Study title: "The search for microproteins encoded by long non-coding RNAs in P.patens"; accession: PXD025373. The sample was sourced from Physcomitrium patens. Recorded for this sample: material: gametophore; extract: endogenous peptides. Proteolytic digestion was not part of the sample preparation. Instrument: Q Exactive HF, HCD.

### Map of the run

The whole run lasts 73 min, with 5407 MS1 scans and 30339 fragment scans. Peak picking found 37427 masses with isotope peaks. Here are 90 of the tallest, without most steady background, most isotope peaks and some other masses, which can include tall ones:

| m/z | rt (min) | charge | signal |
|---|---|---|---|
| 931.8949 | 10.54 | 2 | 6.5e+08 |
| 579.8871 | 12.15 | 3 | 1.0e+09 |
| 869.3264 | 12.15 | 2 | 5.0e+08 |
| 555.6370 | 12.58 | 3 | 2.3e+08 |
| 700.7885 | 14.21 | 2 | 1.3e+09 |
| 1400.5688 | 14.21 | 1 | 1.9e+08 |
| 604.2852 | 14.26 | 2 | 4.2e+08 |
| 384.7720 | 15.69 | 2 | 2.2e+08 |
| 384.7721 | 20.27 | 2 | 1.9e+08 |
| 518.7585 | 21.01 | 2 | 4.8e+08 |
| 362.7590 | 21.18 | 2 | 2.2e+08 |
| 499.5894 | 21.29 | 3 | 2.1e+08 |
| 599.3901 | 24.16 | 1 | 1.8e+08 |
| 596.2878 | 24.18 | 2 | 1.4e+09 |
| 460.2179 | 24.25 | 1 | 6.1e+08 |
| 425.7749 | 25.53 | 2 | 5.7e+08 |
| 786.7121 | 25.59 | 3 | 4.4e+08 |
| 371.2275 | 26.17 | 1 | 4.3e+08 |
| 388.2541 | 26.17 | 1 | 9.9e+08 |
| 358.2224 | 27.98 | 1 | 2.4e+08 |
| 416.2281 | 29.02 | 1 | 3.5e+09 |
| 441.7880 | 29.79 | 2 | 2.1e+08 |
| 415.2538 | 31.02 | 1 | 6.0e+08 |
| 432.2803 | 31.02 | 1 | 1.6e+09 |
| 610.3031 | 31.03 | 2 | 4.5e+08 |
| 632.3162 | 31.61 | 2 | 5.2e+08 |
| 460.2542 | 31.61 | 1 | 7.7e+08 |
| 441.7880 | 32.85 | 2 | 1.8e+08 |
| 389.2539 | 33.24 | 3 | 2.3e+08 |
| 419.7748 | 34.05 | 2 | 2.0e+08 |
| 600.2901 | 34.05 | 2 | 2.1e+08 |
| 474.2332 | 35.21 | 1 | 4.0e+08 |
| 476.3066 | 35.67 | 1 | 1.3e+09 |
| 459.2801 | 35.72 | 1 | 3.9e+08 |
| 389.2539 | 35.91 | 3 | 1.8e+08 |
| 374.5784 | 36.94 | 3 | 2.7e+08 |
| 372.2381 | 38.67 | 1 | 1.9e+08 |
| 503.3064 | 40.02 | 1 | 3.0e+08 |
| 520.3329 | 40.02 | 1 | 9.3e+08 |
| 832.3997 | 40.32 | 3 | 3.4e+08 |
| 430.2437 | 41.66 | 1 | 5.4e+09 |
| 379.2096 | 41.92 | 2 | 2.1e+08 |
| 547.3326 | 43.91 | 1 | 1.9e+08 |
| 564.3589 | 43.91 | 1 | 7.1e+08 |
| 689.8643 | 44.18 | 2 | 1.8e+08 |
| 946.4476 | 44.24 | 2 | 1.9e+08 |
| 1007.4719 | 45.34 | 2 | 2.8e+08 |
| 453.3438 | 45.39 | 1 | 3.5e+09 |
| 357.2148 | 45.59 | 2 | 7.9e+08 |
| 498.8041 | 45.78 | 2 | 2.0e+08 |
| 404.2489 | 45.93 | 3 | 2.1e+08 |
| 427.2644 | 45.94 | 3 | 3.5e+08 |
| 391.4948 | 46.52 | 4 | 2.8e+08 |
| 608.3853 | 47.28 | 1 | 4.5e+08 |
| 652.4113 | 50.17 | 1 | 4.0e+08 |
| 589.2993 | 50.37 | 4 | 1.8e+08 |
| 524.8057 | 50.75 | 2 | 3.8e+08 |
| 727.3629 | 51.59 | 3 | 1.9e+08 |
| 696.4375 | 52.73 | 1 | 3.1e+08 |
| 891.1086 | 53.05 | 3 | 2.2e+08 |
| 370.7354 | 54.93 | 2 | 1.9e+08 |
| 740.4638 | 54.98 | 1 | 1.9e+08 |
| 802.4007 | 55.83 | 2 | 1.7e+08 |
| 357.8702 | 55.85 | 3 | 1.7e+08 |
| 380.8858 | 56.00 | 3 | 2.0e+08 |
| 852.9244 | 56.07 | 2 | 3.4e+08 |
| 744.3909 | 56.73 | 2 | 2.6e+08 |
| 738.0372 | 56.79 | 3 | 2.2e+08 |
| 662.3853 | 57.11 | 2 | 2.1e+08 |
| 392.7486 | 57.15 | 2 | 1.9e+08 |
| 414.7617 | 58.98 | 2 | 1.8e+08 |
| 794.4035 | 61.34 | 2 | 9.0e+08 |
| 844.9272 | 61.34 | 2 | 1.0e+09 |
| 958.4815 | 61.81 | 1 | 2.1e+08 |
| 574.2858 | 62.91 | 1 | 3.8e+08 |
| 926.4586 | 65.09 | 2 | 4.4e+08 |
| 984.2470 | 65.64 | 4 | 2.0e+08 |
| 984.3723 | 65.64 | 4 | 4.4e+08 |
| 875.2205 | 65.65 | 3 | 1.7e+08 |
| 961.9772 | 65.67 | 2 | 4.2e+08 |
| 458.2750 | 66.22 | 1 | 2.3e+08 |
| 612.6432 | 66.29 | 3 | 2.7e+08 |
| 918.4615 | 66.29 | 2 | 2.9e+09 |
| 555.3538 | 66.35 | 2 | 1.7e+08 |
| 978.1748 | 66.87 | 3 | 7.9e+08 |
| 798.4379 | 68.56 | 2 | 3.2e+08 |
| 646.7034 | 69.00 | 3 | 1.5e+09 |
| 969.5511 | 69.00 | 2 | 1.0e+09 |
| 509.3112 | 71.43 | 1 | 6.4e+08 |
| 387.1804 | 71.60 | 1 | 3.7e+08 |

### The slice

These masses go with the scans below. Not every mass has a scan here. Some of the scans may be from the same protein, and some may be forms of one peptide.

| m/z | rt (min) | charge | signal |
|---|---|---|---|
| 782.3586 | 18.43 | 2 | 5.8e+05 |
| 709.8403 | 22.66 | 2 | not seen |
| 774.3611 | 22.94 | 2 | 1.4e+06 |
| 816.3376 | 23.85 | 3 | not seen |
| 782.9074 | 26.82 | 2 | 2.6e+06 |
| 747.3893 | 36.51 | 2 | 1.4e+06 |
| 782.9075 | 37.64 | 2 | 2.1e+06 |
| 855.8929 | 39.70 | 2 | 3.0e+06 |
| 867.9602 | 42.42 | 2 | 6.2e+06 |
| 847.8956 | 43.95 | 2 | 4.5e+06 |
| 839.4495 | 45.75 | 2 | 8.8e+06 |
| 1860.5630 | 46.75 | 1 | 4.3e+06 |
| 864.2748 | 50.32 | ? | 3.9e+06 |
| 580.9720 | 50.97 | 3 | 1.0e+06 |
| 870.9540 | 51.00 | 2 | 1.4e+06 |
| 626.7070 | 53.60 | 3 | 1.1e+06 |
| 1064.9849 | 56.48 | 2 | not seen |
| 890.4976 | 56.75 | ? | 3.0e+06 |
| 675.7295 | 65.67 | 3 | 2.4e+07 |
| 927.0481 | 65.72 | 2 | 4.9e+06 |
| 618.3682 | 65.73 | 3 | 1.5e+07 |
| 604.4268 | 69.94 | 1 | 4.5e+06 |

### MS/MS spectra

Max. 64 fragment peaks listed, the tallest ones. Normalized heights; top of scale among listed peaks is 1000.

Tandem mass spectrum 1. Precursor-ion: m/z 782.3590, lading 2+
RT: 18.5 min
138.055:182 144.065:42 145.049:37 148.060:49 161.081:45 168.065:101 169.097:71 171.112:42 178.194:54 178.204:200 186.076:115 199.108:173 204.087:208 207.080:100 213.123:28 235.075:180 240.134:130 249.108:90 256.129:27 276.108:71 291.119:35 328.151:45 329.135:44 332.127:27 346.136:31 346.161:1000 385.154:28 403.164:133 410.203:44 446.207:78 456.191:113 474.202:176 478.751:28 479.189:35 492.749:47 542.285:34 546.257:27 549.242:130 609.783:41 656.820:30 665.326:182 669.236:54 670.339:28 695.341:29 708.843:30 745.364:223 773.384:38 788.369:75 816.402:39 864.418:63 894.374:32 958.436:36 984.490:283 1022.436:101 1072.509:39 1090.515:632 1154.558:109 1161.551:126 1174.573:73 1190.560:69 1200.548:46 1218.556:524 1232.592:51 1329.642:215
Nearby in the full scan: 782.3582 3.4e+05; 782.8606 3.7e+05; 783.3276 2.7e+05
Assignments:
- 148.060: y1
- 169.097: int. PA
- 171.112: int. PT-CO
- 199.108: int. PT
- 207.080: a2
- 235.075: b2
- 240.134: int. PAA
- 249.108: y2
- 256.129: int. SPA
- 328.151: y3-H2O
- 332.127: b3
- 346.161: y3
- 385.154: b4-H2O
- 403.164: b4
- 410.203: b5-CH4SO
- 446.207: a5
- 456.191: b5-H2O
- 474.202: b5
- 542.285: y5
- 549.242: int. PEGHQ
- 609.783: b12^2
- 665.326: y13^2
- 670.339: y6
- 864.418: y8
- 894.374: b9
- 958.436: b10-CH4SO
- 1022.436: b10
- 1072.509: y10-H2O
- 1090.515: y10
- 1154.558: b12-CH4SO
- 1161.551: y11
- 1190.560: a12
- 1200.548: b12-H2O
- 1218.556: b12
- 1232.592: y12
- 1329.642: y13
Proposed sequence: M[+15.9949]SPAAPEGHQPVPTE, confident, 99%
Protein: Uncharacterized protein (LOC112275855, A0A2K1IJK1)

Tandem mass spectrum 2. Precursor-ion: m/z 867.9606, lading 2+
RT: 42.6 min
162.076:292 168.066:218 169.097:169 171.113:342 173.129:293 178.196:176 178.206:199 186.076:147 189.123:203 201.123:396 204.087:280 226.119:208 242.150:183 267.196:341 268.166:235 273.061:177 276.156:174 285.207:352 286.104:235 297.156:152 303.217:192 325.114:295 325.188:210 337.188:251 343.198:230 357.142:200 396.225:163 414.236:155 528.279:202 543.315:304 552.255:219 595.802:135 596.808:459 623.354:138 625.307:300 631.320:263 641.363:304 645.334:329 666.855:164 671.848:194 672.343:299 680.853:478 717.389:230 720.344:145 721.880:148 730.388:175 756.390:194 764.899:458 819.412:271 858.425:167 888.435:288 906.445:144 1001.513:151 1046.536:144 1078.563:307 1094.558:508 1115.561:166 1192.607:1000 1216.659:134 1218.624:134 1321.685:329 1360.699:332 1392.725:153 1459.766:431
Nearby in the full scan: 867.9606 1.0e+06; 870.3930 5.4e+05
Assignments:
- 169.097: int. PA
- 171.113: b2
- 173.129: int. IS-CO
- 189.123: y2
- 201.123: int. IS
- 242.150: b3
- 268.166: int. PAV
- 276.156: y3
- 325.188: b4-H2O
- 343.198: b4
- 396.225: b5-H2O
- 414.236: b5
- 528.279: b6
- 543.315: y6
- 596.808: b13^2
- 623.354: b7-H2O
- 641.363: b7
- 645.334: b14^2
- 671.848: b15-H2O^2
- 672.343: b15-NH3^2
- 680.853: b15^2
- 721.880: b16-NH3^2
- 730.388: b16^2
- 764.899: b17-H2O^2
- 1078.563: b12
- 1094.558: y12
- 1192.607: b13
- 1321.685: y14
- 1360.699: b15
- 1392.725: y15
- 1459.766: b16
Proposed sequence: VAATANISGGHVNPAVSLG, confident, 99%
Protein: Uncharacterized protein (LOC112275855, A0A2K1IJK1)

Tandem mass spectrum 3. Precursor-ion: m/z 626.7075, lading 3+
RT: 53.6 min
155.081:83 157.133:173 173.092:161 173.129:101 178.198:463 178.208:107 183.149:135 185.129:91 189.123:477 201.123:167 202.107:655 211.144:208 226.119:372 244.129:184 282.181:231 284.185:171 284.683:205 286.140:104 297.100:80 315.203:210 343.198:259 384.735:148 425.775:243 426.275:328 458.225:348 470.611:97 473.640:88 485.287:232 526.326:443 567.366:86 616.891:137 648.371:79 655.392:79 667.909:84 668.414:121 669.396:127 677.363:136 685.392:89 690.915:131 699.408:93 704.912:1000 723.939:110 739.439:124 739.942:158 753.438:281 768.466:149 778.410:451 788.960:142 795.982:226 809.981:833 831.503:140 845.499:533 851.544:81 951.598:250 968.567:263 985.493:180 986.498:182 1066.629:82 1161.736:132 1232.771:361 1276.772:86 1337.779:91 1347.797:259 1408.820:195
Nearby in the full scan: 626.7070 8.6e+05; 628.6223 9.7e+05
Assignments:
- 155.081: b2-H2O
- 173.092: b2
- 189.123: y2
- 226.119: b3-H2O
- 244.129: b3
- 282.181: int. IAP
- 286.140: int. AVD
- 315.203: a4
- 343.198: b4
- 458.225: b5
- 669.396: b14^2
- 704.912: b15^2
- 753.438: b16^2
- 768.466: y16^2
- 809.981: b17^2
- 845.499: b18^2
- 1337.779: b14
- 1408.820: b15
Proposed sequence: ATAVDPKKGTVGVIAPLAIG, fairly confident, 90%
Protein: Uncharacterized protein (LOC112275855, A0A2K1IJK1)

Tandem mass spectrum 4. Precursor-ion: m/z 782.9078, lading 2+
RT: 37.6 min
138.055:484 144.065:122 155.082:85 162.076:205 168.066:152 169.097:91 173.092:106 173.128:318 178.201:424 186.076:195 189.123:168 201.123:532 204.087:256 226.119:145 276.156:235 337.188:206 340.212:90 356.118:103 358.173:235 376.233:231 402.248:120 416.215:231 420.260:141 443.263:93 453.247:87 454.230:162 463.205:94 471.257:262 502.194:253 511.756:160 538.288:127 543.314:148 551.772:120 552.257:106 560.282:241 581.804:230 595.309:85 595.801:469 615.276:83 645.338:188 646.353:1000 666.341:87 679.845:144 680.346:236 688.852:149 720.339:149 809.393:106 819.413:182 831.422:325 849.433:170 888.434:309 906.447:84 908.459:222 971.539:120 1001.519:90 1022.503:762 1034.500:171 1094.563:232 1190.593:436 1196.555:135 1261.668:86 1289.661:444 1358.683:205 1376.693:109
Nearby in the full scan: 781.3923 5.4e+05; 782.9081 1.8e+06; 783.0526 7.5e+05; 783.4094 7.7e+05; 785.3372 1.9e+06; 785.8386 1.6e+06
Against scan 2, this peptide measures about 170.11 Da lighter. Recurring here: scan 2's y2, y3, y6 and y12. Moved by the same mass: scan 2's b4 to 173.092 (b2 here), b6 to 358.173 (b4 here), b7 to 471.257 (b5 here), b12 to 908.459 (b10 here), b13 to 1022.503 (b11 here).
Assignments:
- 155.082: b2-H2O
- 169.097: int. PA
- 173.092: b2
- 173.128: int. IS-CO
- 189.123: y2
- 201.123: int. IS
- 226.119: b3-H2O
- 276.156: y3
- 358.173: b4
- 443.263: a5
- 453.247: b5-H2O
- 454.230: b5-NH3
- 471.257: b5
- 511.756: b11^2
- 543.314: y6
- 551.772: b12-NH3^2
- 560.282: b12^2
- 595.801: b13^2
- 645.338: b14^2
- 679.845: b15-H2O^2
- 680.346: b15-H2O^2 13C
- 688.852: b15^2
- 809.393: b9
- 908.459: b10
- 1022.503: b11
- 1094.563: y12
- 1190.593: b13
- 1261.668: a14
- 1289.661: b14
- 1358.683: b15-H2O
- 1376.693: b15
Proposed sequence: ATANISGGHVNPAVSLG, confident, 99%
Protein: Uncharacterized protein (LOC112275855, A0A2K1IJK1)

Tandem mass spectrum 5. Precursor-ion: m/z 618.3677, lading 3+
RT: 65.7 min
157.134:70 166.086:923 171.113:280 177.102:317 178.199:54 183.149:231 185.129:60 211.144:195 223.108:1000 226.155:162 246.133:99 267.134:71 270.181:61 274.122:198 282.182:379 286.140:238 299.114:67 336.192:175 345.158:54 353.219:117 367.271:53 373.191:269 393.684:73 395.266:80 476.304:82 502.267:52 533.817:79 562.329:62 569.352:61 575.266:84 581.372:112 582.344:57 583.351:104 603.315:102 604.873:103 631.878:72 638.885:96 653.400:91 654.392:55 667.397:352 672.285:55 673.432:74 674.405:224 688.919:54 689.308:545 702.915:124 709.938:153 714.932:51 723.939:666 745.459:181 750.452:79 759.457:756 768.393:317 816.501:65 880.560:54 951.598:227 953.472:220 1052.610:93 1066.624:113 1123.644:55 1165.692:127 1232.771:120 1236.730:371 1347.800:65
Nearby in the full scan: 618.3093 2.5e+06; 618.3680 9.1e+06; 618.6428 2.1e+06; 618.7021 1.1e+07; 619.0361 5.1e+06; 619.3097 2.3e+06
Assignments:
- 157.134: int. IA-CO
- 166.086: y1
- 171.113: b2
- 183.149: int. PL-CO
- 185.129: int. IA
- 211.144: int. PL
- 223.108: y2
- 226.155: int. PK
- 270.181: int. GVI
- 282.182: int. IAP
- 286.140: b3
- 336.192: y3
- 353.219: int. APLA
- 395.266: int. IAPL
- 583.351: b12^2
- 667.397: b14^2
- 714.932: b15-H2O^2
- 723.939: b15^2
- 750.452: b16-H2O^2
- 759.457: b16^2
- 1052.610: b11
- 1165.692: b12
- 1236.730: b13
Proposed sequence: AVDPKKGTVGVIAPLAIGF, confident, 99%
Protein: Uncharacterized protein (LOC112275855, A0A2K1IJK1)

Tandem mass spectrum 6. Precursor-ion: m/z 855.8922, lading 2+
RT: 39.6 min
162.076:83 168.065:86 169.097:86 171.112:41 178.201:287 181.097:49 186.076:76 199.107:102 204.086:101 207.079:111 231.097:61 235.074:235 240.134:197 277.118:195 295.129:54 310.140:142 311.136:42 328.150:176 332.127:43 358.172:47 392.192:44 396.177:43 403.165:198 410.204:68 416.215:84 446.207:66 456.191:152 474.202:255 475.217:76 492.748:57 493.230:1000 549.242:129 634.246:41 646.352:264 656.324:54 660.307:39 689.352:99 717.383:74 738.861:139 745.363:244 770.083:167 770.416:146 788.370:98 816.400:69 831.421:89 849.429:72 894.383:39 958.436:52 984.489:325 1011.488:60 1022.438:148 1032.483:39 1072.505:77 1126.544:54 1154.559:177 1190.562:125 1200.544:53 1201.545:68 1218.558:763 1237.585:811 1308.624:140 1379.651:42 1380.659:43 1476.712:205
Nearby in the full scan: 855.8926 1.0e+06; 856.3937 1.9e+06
Relative to scan 1, the neutral mass is about 147.07 Da heavier. Recurring here: that scan's b2, b3, b4, b5, b9, b10 and b12. Moved by the same mass: that scan's y1 to 295.129 (y2 here), y2 to 396.177 (y3 here), y3 to 493.230 (y4 here), y5 to 689.352 (y6 here), y8 to 1011.488 (y9 here).
Assignments:
- 169.097: int. PA
- 171.112: int. PT-CO
- 181.097: int. PT-H2O
- 199.107: int. PT
- 207.079: a2
- 231.097: int. TE
- 235.074: b2
- 240.134: int. PAA
- 277.118: y2-H2O
- 295.129: y2
- 310.140: int. PTE-H2O
- 328.150: int. PTE
- 332.127: b3
- 396.177: y3
- 403.165: b4
- 410.204: b5-CH4SO
- 446.207: a5
- 456.191: b5-H2O
- 474.202: b5
- 475.217: y4-H2O
- 493.230: y4
- 549.242: int. PEGHQ
- 689.352: y6
- 738.861: y14^2
- 894.383: b9
- 958.436: b10-CH4SO
- 1011.488: y9
- 1022.438: b10
- 1154.559: b12-CH4SO
- 1190.562: a12
- 1200.544: b12-H2O
- 1201.545: b12-H2O 13C
- 1218.558: b12
- 1237.585: y11
- 1308.624: y12
- 1379.651: y13
- 1380.659: y13 13C
- 1476.712: y14
Proposed sequence: M[+15.9949]SPAAPEGHQPVPTEF, confident, 99%
Protein: Uncharacterized protein (LOC112275855, A0A2K1IJK1)

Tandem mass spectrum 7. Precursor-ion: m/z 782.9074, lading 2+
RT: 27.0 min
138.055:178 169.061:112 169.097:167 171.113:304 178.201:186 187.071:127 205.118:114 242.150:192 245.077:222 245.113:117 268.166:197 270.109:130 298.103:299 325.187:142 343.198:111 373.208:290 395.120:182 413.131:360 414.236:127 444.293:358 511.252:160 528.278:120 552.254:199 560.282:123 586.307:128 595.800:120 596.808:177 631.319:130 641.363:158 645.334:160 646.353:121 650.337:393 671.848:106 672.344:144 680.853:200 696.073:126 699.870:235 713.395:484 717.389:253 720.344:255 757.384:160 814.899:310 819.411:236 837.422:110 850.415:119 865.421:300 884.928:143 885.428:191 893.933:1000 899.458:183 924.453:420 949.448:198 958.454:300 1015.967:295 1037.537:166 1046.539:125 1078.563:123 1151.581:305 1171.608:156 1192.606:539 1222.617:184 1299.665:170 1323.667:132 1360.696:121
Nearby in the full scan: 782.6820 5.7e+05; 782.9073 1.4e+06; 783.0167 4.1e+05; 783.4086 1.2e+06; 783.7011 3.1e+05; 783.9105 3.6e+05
Relative to scan 2, this peptide measures about 170.11 Da lighter. Recurring here: that scan's b6, b7, b12, b13, b13^2, b14^2, b15 and b15^2. Shifted by that mass: scan 2's y6 to 373.208 (y4 here), y12 to 924.453 (y10 here), y14 to 1151.581 (y12 here), y15 to 1222.617 (y13 here).
Assignments:
- 171.113: b2
- 205.118: y2
- 242.150: b3
- 268.166: int. PAV
- 325.187: b4-H2O
- 343.198: b4
- 373.208: y4
- 414.236: b5
- 511.252: b6-NH3
- 528.278: b6
- 596.808: b13^2
- 641.363: b7
- 645.334: b14^2
- 671.848: b15-H2O^2
- 672.344: b15-NH3^2
- 680.853: b15^2
- 819.411: y9-H2O
- 837.422: y9
- 924.453: y10
- 1037.537: y11
- 1078.563: b12
- 1151.581: y12
- 1192.606: b13
- 1222.617: y13
- 1323.667: y14
- 1360.696: b15
Proposed sequence: VAATANISGGHVNPAVS, confident, 99%
Protein: Uncharacterized protein (LOC112275855, A0A2K1IJK1)
Looks chimeric with: EGEDEGTDDVGASGKDAPGDVGLR (3+, m/z 782.68): b2 187.071, y4 444.293, y7 713.395, y9 899.458, y12 1171.608, y14 1299.665

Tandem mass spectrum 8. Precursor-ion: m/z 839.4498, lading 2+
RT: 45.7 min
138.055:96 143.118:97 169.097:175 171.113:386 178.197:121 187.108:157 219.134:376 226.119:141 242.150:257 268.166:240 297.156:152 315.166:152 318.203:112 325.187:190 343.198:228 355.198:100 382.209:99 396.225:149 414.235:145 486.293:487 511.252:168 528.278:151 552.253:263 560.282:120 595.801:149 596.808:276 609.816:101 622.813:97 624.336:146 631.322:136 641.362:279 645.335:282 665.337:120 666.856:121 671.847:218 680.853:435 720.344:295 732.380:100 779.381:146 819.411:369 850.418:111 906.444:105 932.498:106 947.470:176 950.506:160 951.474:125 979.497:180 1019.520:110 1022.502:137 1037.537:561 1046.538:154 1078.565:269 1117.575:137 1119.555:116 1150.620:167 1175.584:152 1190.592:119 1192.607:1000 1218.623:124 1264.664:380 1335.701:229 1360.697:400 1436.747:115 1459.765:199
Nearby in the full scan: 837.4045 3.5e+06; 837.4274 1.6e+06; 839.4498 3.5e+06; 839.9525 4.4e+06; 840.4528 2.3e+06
Against scan 2, this peptide measures about 57.02 Da lighter. Shared peaks include scan 2's b7, b12, b13, b13^2, b14^2, b15, b15^2 and b16. Shifted by that mass: that scan's y3 to 219.134 (y2 here), y6 to 486.293 (y5 here), y12 to 1037.537 (y11 here), y14 to 1264.664 (y13 here), y15 to 1335.701 (y14 here).
Assignments:
- 143.118: a2
- 169.097: int. PA
- 171.113: b2
- 187.108: int. VS
- 219.134: y2
- 242.150: b3
- 268.166: int. PAV
- 297.156: int. NIS-H2O
- 315.166: int. NIS
- 318.203: y3
- 325.187: b4-H2O
- 343.198: b4
- 355.198: int. PAVS
- 382.209: int. VNPA
- 396.225: b5-H2O
- 414.235: b5
- 486.293: y5
- 511.252: b6-NH3
- 528.278: b6
- 596.808: b13^2
- 624.336: b7-NH3
- 641.362: b7
- 645.335: b14^2
- 671.847: b15-H2O^2
- 680.853: b15^2
- 932.498: y10-H2O
- 950.506: y10
- 979.497: b11
- 1019.520: y11-H2O
- 1037.537: y11
- 1078.565: b12
- 1150.620: y12
- 1175.584: b13-NH3
- 1192.607: b13
- 1264.664: y13
- 1335.701: y14
- 1360.697: b15
- 1436.747: y15
- 1459.765: b16
Proposed sequence: VAATANISGGHVNPAVSL, confident, 99%
Protein: Uncharacterized protein (LOC112275855, A0A2K1IJK1)

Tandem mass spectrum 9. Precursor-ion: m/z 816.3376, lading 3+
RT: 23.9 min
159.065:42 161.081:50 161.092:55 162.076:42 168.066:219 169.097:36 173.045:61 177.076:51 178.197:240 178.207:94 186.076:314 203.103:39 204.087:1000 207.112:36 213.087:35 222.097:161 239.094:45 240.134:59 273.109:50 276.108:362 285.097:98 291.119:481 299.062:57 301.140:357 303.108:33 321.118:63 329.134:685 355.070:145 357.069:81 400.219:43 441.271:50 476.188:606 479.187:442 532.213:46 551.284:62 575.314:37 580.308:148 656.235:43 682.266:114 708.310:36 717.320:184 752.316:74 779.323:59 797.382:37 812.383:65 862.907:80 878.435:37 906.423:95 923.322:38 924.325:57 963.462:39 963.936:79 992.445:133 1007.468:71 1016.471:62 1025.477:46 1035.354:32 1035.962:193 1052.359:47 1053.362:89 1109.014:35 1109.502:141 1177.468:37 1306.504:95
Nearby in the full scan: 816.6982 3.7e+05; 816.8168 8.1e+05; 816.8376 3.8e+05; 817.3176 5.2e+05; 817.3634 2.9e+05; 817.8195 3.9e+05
Assignments: none made
Proposed sequence: no reliable match

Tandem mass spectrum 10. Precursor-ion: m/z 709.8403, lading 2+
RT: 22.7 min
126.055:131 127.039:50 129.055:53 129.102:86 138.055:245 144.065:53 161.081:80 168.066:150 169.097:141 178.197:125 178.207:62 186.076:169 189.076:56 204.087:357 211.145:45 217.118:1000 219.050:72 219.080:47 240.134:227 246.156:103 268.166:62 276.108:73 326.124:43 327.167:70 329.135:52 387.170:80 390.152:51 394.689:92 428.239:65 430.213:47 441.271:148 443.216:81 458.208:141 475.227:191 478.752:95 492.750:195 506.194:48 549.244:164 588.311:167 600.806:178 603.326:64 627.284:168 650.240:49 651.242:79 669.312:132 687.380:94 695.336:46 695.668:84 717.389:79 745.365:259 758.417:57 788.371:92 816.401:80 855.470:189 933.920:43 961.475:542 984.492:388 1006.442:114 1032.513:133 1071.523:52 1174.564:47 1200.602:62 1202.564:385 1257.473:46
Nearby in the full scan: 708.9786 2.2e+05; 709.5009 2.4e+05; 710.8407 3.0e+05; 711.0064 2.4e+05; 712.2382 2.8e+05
Assignments:
- 217.118: y2
- 219.080: b2
- 240.134: int. PAA
- 327.167: int. SPAA
- 387.170: b4
- 430.213: a5
- 458.208: b5
- 549.244: int. PEGHQ
- 600.806: y12^2
- 961.475: y9
- 1006.442: b10
- 1032.513: y10
- 1174.564: a12
- 1200.602: y12
- 1202.564: b12
Proposed sequence: MSPAAPEGHQPVPT, fairly confident, 90%
Protein: Uncharacterized protein (LOC112275855, A0A2K1IJK1)

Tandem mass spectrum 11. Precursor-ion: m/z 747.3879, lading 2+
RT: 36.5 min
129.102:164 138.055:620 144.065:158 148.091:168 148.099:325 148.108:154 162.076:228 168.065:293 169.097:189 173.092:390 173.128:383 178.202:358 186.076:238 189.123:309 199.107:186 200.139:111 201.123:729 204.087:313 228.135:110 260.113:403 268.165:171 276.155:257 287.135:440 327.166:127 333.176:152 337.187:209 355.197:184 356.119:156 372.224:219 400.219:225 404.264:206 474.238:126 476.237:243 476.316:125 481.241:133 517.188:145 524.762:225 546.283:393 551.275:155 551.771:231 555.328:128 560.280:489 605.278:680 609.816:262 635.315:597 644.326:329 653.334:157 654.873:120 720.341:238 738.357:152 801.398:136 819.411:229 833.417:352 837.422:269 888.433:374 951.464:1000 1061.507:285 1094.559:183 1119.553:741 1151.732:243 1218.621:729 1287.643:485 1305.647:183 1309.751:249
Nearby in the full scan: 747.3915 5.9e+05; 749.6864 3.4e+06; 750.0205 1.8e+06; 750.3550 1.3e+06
Relative to scan 4, this peptide measures about 71.04 Da lighter. Recurring here: that scan's y2, y3 and y12. Moved by the same mass: scan 4's b4 to 287.135 (b3 here), b5 to 400.219 (b4 here), b9 to 738.357 (b8 here), b10 to 837.422 (b9 here), b11 to 951.464 (b10 here).
Assignments:
- 169.097: int. PA
- 173.092: b2
- 173.128: int. IS-CO
- 189.123: y2
- 200.139: int. NI-CO
- 201.123: int. IS
- 228.135: int. NI
- 268.165: int. PAV
- 276.155: y3
- 287.135: b3
- 355.197: int. PAVS
- 372.224: a4
- 400.219: b4
- 476.237: b10^2
- 524.762: b11^2
- 551.275: b12-H2O^2
- 551.771: b12-NH3^2
- 560.280: b12^2
- 609.816: b13^2
- 644.326: b14-H2O^2
- 653.334: b14^2
- 720.341: b8-H2O
- 738.357: b8
- 819.411: b9-H2O
- 837.422: b9
- 951.464: b10
- 1094.559: y12
- 1119.553: b12
- 1218.621: b13
- 1287.643: b14-H2O
- 1305.647: b14
Proposed sequence: TANISGGHVNPAVSLG, confident, 99%
Protein: Uncharacterized protein (LOC112275855, A0A2K1IJK1)

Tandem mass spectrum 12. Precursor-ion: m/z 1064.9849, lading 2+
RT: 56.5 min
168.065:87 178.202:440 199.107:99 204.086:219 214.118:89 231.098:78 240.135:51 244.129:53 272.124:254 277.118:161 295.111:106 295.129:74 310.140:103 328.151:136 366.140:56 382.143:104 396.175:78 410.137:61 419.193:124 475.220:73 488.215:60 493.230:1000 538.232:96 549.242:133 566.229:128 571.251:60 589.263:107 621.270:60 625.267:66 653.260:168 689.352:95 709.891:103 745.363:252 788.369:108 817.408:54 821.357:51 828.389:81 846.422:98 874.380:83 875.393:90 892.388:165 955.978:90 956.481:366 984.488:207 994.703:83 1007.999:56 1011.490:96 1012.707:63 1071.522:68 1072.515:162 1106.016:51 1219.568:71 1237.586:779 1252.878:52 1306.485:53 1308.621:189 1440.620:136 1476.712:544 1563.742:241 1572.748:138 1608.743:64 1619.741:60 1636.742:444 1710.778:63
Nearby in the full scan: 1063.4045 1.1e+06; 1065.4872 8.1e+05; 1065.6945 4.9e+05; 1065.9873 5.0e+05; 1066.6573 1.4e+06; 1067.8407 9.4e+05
Against scan 6, the neutral mass is about 418.19 Da heavier. The peaks in common include that scan's y2, y3, y4, y6, y9, y11, y12 and y14. Shifted by that mass: that scan's b2 to 653.260 (b6 here), b4 to 821.357 (b8 here), b5 to 892.388 (b9 here), b10 to 1440.620 (b14 here), b12 to 1636.742 (b16 here).
Assignments:
- 199.107: int. PT
- 231.098: int. TE
- 240.135: int. PAA
- 244.129: a3
- 272.124: b3
- 277.118: y2-H2O
- 295.111: int. FM[+15.9949]
- 295.129: y2
- 310.140: int. PTE-H2O
- 328.151: int. PTE
- 382.143: int. FM[+15.9949]S
- 396.175: y3
- 419.193: b4
- 475.220: y4-H2O
- 493.230: y4
- 538.232: a5
- 549.242: int. PEGHQ
- 566.229: b5
- 589.263: b6-CH4SO
- 625.267: a6
- 653.260: b6
- 689.352: y6
- 817.408: y7
- 821.357: b8
- 828.389: b9-CH4SO
- 874.380: b9-H2O
- 892.388: b9
- 1011.490: y9
- 1219.568: y11-H2O
- 1237.586: y11
- 1308.621: y12
- 1440.620: b14
- 1476.712: y14
- 1563.742: y15
- 1572.748: b16-CH4SO
- 1608.743: a16
- 1636.742: b16
- 1710.778: y16
Proposed sequence: DGVFM[+15.9949]SPAAPEGHQPVPTEF, confident, 99%
Protein: Uncharacterized protein (LOC112275855, A0A2K1IJK1)

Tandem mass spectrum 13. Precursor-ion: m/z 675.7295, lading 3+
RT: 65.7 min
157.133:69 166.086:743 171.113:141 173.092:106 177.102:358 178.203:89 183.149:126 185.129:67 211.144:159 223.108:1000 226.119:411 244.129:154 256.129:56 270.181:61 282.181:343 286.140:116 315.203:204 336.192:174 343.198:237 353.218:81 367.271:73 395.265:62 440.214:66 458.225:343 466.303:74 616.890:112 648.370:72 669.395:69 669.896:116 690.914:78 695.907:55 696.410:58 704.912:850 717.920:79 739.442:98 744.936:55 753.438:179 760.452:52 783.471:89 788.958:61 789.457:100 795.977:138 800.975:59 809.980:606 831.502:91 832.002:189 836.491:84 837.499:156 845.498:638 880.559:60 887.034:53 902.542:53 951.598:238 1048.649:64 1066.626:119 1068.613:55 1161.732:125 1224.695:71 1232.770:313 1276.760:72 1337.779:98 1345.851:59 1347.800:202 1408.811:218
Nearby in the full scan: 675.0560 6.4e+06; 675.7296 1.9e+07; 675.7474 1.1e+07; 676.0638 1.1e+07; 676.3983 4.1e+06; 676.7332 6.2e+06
Against scan 3, the neutral mass is about 147.07 Da heavier. The peaks in common include that scan's b5, b14, b14^2, b15, b15^2, b16^2, b17^2 and b18^2. Shifted by that mass: that scan's y2 to 336.192 (y3 here).
Assignments:
- 157.133: int. IA-CO
- 166.086: y1
- 171.113: int. AV
- 173.092: b2
- 183.149: int. PL-CO
- 185.129: int. IA
- 211.144: int. PL
- 223.108: y2
- 226.119: b3-H2O
- 244.129: b3
- 270.181: int. GVI
- 282.181: int. IAP
- 286.140: int. AVD
- 315.203: a4
- 336.192: y3
- 343.198: b4
- 353.218: int. APLA
- 395.265: int. IAPL
- 440.214: b5-H2O
- 458.225: b5
- 669.395: b14^2
- 695.907: b15-H2O^2
- 696.410: b15-H2O^2 13C
- 704.912: b15^2
- 753.438: b16^2
- 800.975: b17-H2O^2
- 809.980: b17^2
- 836.491: b18-H2O^2
- 845.498: b18^2
- 1068.613: b11
- 1224.695: b13
- 1337.779: b14
- 1408.811: b15
Proposed sequence: ATAVDPKKGTVGVIAPLAIGF, confident, 99%
Protein: Uncharacterized protein (LOC112275855, A0A2K1IJK1)

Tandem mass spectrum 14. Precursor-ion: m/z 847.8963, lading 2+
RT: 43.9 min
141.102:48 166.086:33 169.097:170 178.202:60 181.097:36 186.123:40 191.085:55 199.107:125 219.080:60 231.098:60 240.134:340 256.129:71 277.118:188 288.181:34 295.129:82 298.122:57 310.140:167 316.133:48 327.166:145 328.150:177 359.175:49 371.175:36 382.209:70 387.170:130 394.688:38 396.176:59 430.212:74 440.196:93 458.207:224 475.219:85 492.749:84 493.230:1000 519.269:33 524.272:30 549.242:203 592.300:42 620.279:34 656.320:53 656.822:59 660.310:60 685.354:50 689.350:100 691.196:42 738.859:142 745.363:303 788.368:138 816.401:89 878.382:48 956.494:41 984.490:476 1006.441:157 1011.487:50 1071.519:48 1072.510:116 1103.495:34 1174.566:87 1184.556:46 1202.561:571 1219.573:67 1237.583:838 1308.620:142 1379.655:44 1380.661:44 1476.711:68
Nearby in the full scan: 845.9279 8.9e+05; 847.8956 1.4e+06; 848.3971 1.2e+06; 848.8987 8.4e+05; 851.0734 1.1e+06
Against scan 6, this peptide measures about 15.99 Da lighter. The peaks in common include that scan's y4, y6, y9, y11, y12, y13, y14 and y14^2. Moved by the same mass: that scan's b2 to 219.080, b3 to 316.133, b4 to 387.170, b5 to 458.207, b9 to 878.382.
Assignments:
- 141.102: int. PA-CO
- 166.086: y1
- 169.097: int. PA
- 181.097: int. PT-H2O
- 191.085: a2
- 199.107: int. PT
- 219.080: b2
- 231.098: int. TE
- 240.134: int. PAA
- 256.129: int. SPA
- 277.118: y2-H2O
- 295.129: y2
- 298.122: b3-H2O
- 310.140: int. PTE-H2O
- 316.133: b3
- 327.166: int. SPAA
- 328.150: int. PTE
- 359.175: a4
- 387.170: b4
- 396.176: y3
- 430.212: a5
- 440.196: b5-H2O
- 458.207: b5
- 475.219: y4-H2O
- 493.230: y4
- 524.272: int. PVPTE
- 549.242: int. PEGHQ
- 592.300: y5
- 689.350: y6
- 738.859: y14^2
- 878.382: b9
- 1006.441: b10
- 1011.487: y9
- 1103.495: b11
- 1174.566: a12
- 1184.556: b12-H2O
- 1202.561: b12
- 1219.573: y11-H2O
- 1237.583: y11
- 1308.620: y12
- 1379.655: y13
- 1380.661: y13 13C
- 1476.711: y14
Proposed sequence: MSPAAPEGHQPVPTEF, confident, 99%
Protein: Uncharacterized protein (LOC112275855, A0A2K1IJK1)

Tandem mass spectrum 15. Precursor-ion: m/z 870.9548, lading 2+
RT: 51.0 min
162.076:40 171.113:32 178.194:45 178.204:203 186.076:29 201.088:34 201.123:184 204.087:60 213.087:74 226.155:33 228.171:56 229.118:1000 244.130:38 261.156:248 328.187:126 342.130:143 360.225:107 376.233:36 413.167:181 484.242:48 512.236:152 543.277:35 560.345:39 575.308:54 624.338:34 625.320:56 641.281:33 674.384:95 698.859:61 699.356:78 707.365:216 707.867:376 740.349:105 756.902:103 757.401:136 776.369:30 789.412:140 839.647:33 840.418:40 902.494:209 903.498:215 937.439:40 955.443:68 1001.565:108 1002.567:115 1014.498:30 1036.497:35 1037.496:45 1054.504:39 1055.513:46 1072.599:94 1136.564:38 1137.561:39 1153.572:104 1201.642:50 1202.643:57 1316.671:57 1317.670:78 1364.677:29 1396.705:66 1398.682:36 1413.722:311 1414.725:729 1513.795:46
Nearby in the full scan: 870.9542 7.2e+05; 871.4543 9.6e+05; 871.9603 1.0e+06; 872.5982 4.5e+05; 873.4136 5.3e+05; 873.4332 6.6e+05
Assignments:
- 171.113: int. AV
- 201.088: int. EA
- 201.123: a2
- 213.087: int. PD
- 228.171: int. VK
- 229.118: b2
- 244.130: y2-NH3
- 261.156: y2
- 328.187: b3
- 342.130: int. PDE
- 360.225: y3
- 413.167: int. PDEA
- 512.236: int. PDEAV
- 560.345: y5
- 625.320: int. PDEAVL
- 674.384: y6
- 698.859: y13-NH3^2
- 699.356: y13-NH3^2 13C
- 707.365: y13^2
- 740.349: b7
- 756.902: y14^2
- 757.401: y14^2 13C
- 789.412: y7
- 902.494: y8
- 903.498: y8 13C
- 1001.565: y9
- 1002.567: y9 13C
- 1072.599: y10
- 1201.642: y11
- 1202.643: y11 13C
- 1316.671: y12
- 1317.670: y12 13C
- 1396.705: y13-NH3
- 1413.722: y13
Proposed sequence: VEVPDEAVLDNTVVKN, confident, 99%
Protein: UTP--glucose-1-phosphate uridylyltransferase (LOC112290168, A0A2K1L6A2)

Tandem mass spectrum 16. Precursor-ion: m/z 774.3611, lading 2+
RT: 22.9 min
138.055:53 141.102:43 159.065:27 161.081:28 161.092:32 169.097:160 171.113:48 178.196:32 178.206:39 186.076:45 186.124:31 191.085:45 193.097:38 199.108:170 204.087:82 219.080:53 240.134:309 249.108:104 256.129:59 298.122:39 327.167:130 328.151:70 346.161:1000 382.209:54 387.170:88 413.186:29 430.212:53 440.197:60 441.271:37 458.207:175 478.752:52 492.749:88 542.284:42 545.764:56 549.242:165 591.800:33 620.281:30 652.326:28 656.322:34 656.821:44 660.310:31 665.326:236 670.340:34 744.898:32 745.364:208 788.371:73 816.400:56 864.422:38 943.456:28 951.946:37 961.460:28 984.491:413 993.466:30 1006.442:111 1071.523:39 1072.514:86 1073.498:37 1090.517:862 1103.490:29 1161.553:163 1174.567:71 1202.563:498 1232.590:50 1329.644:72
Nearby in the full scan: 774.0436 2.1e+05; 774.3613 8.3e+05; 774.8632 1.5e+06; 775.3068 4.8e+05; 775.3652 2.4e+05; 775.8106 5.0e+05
Relative to scan 1, this peptide measures about 16.00 Da lighter. Shared peaks include that scan's y5, y6, y8, y10, y11, y12, y13 and y13^2. Shifted by that mass: that scan's b2 to 219.080, b4 to 387.170, b5 to 458.207, b10 to 1006.442, b12 to 1202.563.
Assignments:
- 141.102: int. PA-CO
- 169.097: int. PA
- 171.113: int. PT-CO
- 191.085: a2
- 199.108: int. PT
- 219.080: b2
- 240.134: int. PAA
- 249.108: y2
- 256.129: int. SPA
- 298.122: b3-H2O
- 327.167: int. SPAA
- 328.151: y3-H2O
- 346.161: y3
- 387.170: b4
- 430.212: a5
- 440.197: b5-H2O
- 458.207: b5
- 542.284: y5
- 545.764: y10^2
- 549.242: int. PEGHQ
- 652.326: y6-H2O
- 656.322: y13-H2O^2
- 656.821: y13-H2O^2 13C
- 665.326: y13^2
- 670.340: y6
- 864.422: y8
- 993.466: y9
- 1006.442: b10
- 1072.514: y10-H2O
- 1073.498: y10-NH3
- 1090.517: y10
- 1103.490: b11
- 1161.553: y11
- 1174.567: a12
- 1202.563: b12
- 1232.590: y12
- 1329.644: y13
Proposed sequence: MSPAAPEGHQPVPTE, confident, 99%
Protein: Uncharacterized protein (LOC112275855, A0A2K1IJK1)

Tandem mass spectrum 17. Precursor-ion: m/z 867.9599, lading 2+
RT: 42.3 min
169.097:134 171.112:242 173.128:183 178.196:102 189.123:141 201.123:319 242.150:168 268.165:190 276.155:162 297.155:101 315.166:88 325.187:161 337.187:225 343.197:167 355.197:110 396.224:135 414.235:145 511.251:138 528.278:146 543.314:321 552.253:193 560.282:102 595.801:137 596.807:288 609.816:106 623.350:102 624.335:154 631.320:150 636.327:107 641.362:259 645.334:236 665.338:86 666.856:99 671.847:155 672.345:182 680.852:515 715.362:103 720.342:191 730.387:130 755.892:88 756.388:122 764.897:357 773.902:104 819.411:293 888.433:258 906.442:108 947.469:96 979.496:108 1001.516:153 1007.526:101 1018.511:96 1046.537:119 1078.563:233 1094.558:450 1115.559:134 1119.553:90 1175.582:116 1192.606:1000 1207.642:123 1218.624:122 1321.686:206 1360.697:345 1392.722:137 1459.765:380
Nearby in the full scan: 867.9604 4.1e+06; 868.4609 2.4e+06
The same precursor as scan 2 and at about the same time. Shared peaks include that scan's b16, b16^2, y2, y3, y6, y12, y14 and y15.
Assignments:
- 169.097: int. PA
- 171.112: b2
- 173.128: int. IS-CO
- 189.123: y2
- 201.123: int. IS
- 242.150: b3
- 268.165: int. PAV
- 276.155: y3
- 297.155: int. NIS-H2O
- 315.166: int. NIS
- 325.187: b4-H2O
- 343.197: b4
- 355.197: int. PAVS
- 396.224: b5-H2O
- 414.235: b5
- 511.251: b6-NH3
- 528.278: b6
- 543.314: y6
- 596.807: b13^2
- 623.350: b7-H2O
- 624.335: b7-NH3
- 636.327: b14-H2O^2
- 641.362: b7
- 645.334: b14^2
- 671.847: b15-H2O^2
- 672.345: b15-NH3^2
- 680.852: b15^2
- 730.387: b16^2
- 764.897: b17-H2O^2
- 773.902: b17^2
- 979.496: b11
- 1007.526: y11
- 1078.563: b12
- 1094.558: y12
- 1175.582: b13-NH3
- 1192.606: b13
- 1207.642: y13
- 1321.686: y14
- 1360.697: b15
- 1392.722: y15
- 1459.765: b16
Proposed sequence: VAATANISGGHVNPAVSLG, confident, 99%
Protein: Uncharacterized protein (LOC112275855, A0A2K1IJK1)

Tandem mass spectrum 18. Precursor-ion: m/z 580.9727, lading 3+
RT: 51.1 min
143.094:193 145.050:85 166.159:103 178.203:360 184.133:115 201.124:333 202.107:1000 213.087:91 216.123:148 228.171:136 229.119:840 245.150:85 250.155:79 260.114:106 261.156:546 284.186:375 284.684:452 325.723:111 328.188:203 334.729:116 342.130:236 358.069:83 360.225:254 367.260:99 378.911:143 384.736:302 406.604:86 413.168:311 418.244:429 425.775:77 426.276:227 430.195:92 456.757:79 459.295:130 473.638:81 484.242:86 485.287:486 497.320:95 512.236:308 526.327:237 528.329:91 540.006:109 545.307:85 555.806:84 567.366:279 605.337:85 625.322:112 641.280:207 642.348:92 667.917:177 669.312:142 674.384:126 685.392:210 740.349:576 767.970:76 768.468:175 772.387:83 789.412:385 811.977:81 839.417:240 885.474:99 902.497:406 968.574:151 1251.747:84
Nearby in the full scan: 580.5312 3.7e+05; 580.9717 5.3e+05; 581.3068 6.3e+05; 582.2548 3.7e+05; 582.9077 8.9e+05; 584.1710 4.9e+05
Same neutral mass as scan 15, at another charge and at about the same time. The peaks in common include scan 15's b2, b3, b7, y2, y3, y6, y7 and y8.
Assignments:
- 201.124: a2
- 229.119: b2
- 261.156: y2
- 328.188: b3
- 342.130: int. PDE
- 360.225: y3
- 413.168: int. PDEA
- 430.195: int. DNTV
- 459.295: y4
- 512.236: int. PDEAV
- 625.322: int. PDEAVL
- 669.312: b6
- 674.384: y6
- 740.349: b7
- 772.387: y7-NH3
- 789.412: y7
- 839.417: b8
- 885.474: y8-NH3
- 902.497: y8
Proposed sequence: VEVPDEAVLDNTVVKN, confident, 99%
Protein: UTP--glucose-1-phosphate uridylyltransferase (LOC112290168, A0A2K1L6A2)

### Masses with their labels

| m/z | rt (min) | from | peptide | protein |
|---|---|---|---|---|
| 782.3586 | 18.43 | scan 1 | M[+15.9949]SPAAPEGHQPVPTE | Uncharacterized protein (A0A2K1IJK1) |
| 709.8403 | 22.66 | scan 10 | MSPAAPEGHQPVPT | Uncharacterized protein (A0A2K1IJK1) |
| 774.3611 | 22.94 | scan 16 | MSPAAPEGHQPVPTE | Uncharacterized protein (A0A2K1IJK1) |
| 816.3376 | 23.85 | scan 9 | unassigned | - |
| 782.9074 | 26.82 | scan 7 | VAATANISGGHVNPAVS | Uncharacterized protein (A0A2K1IJK1) |
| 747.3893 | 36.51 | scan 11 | TANISGGHVNPAVSLG | Uncharacterized protein (A0A2K1IJK1) |
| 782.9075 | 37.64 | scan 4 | ATANISGGHVNPAVSLG | Uncharacterized protein (A0A2K1IJK1) |
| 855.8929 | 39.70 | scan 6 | M[+15.9949]SPAAPEGHQPVPTEF | Uncharacterized protein (A0A2K1IJK1) |
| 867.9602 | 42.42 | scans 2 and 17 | VAATANISGGHVNPAVSLG | Uncharacterized protein (A0A2K1IJK1) |
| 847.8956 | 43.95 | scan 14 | MSPAAPEGHQPVPTEF | Uncharacterized protein (A0A2K1IJK1) |
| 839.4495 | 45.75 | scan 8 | VAATANISGGHVNPAVSL | Uncharacterized protein (A0A2K1IJK1) |
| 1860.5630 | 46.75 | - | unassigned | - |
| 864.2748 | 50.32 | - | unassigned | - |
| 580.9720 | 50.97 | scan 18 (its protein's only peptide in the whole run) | VEVPDEAVLDNTVVKN | UTP--glucose-1-phosphate uridylyltransferase (A0A2K1L6A2) (rests on one peptide) |
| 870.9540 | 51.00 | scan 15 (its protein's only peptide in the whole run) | VEVPDEAVLDNTVVKN | UTP--glucose-1-phosphate uridylyltransferase (A0A2K1L6A2) (rests on one peptide) |
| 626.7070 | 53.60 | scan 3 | ATAVDPKKGTVGVIAPLAIG | Uncharacterized protein (A0A2K1IJK1) |
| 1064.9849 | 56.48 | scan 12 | DGVFM[+15.9949]SPAAPEGHQPVPTEF | Uncharacterized protein (A0A2K1IJK1) |
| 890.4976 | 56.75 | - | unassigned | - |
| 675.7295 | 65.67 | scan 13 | ATAVDPKKGTVGVIAPLAIGF | Uncharacterized protein (A0A2K1IJK1) |
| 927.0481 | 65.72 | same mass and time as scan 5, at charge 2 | AVDPKKGTVGVIAPLAIGF | Uncharacterized protein (A0A2K1IJK1) |
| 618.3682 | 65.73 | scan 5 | AVDPKKGTVGVIAPLAIGF | Uncharacterized protein (A0A2K1IJK1) |
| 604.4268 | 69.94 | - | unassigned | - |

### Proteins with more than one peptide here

- Scans 1, 2, 3, 4, 5, 6, 7, 8, 10, 11, 12, 13, 14, 16 and 17: 12 peptides of Uncharacterized protein (LOC112275855, A0A2K1IJK1). These scans cover residues 69-87, 157-177 and 231-250 of its 250 residues.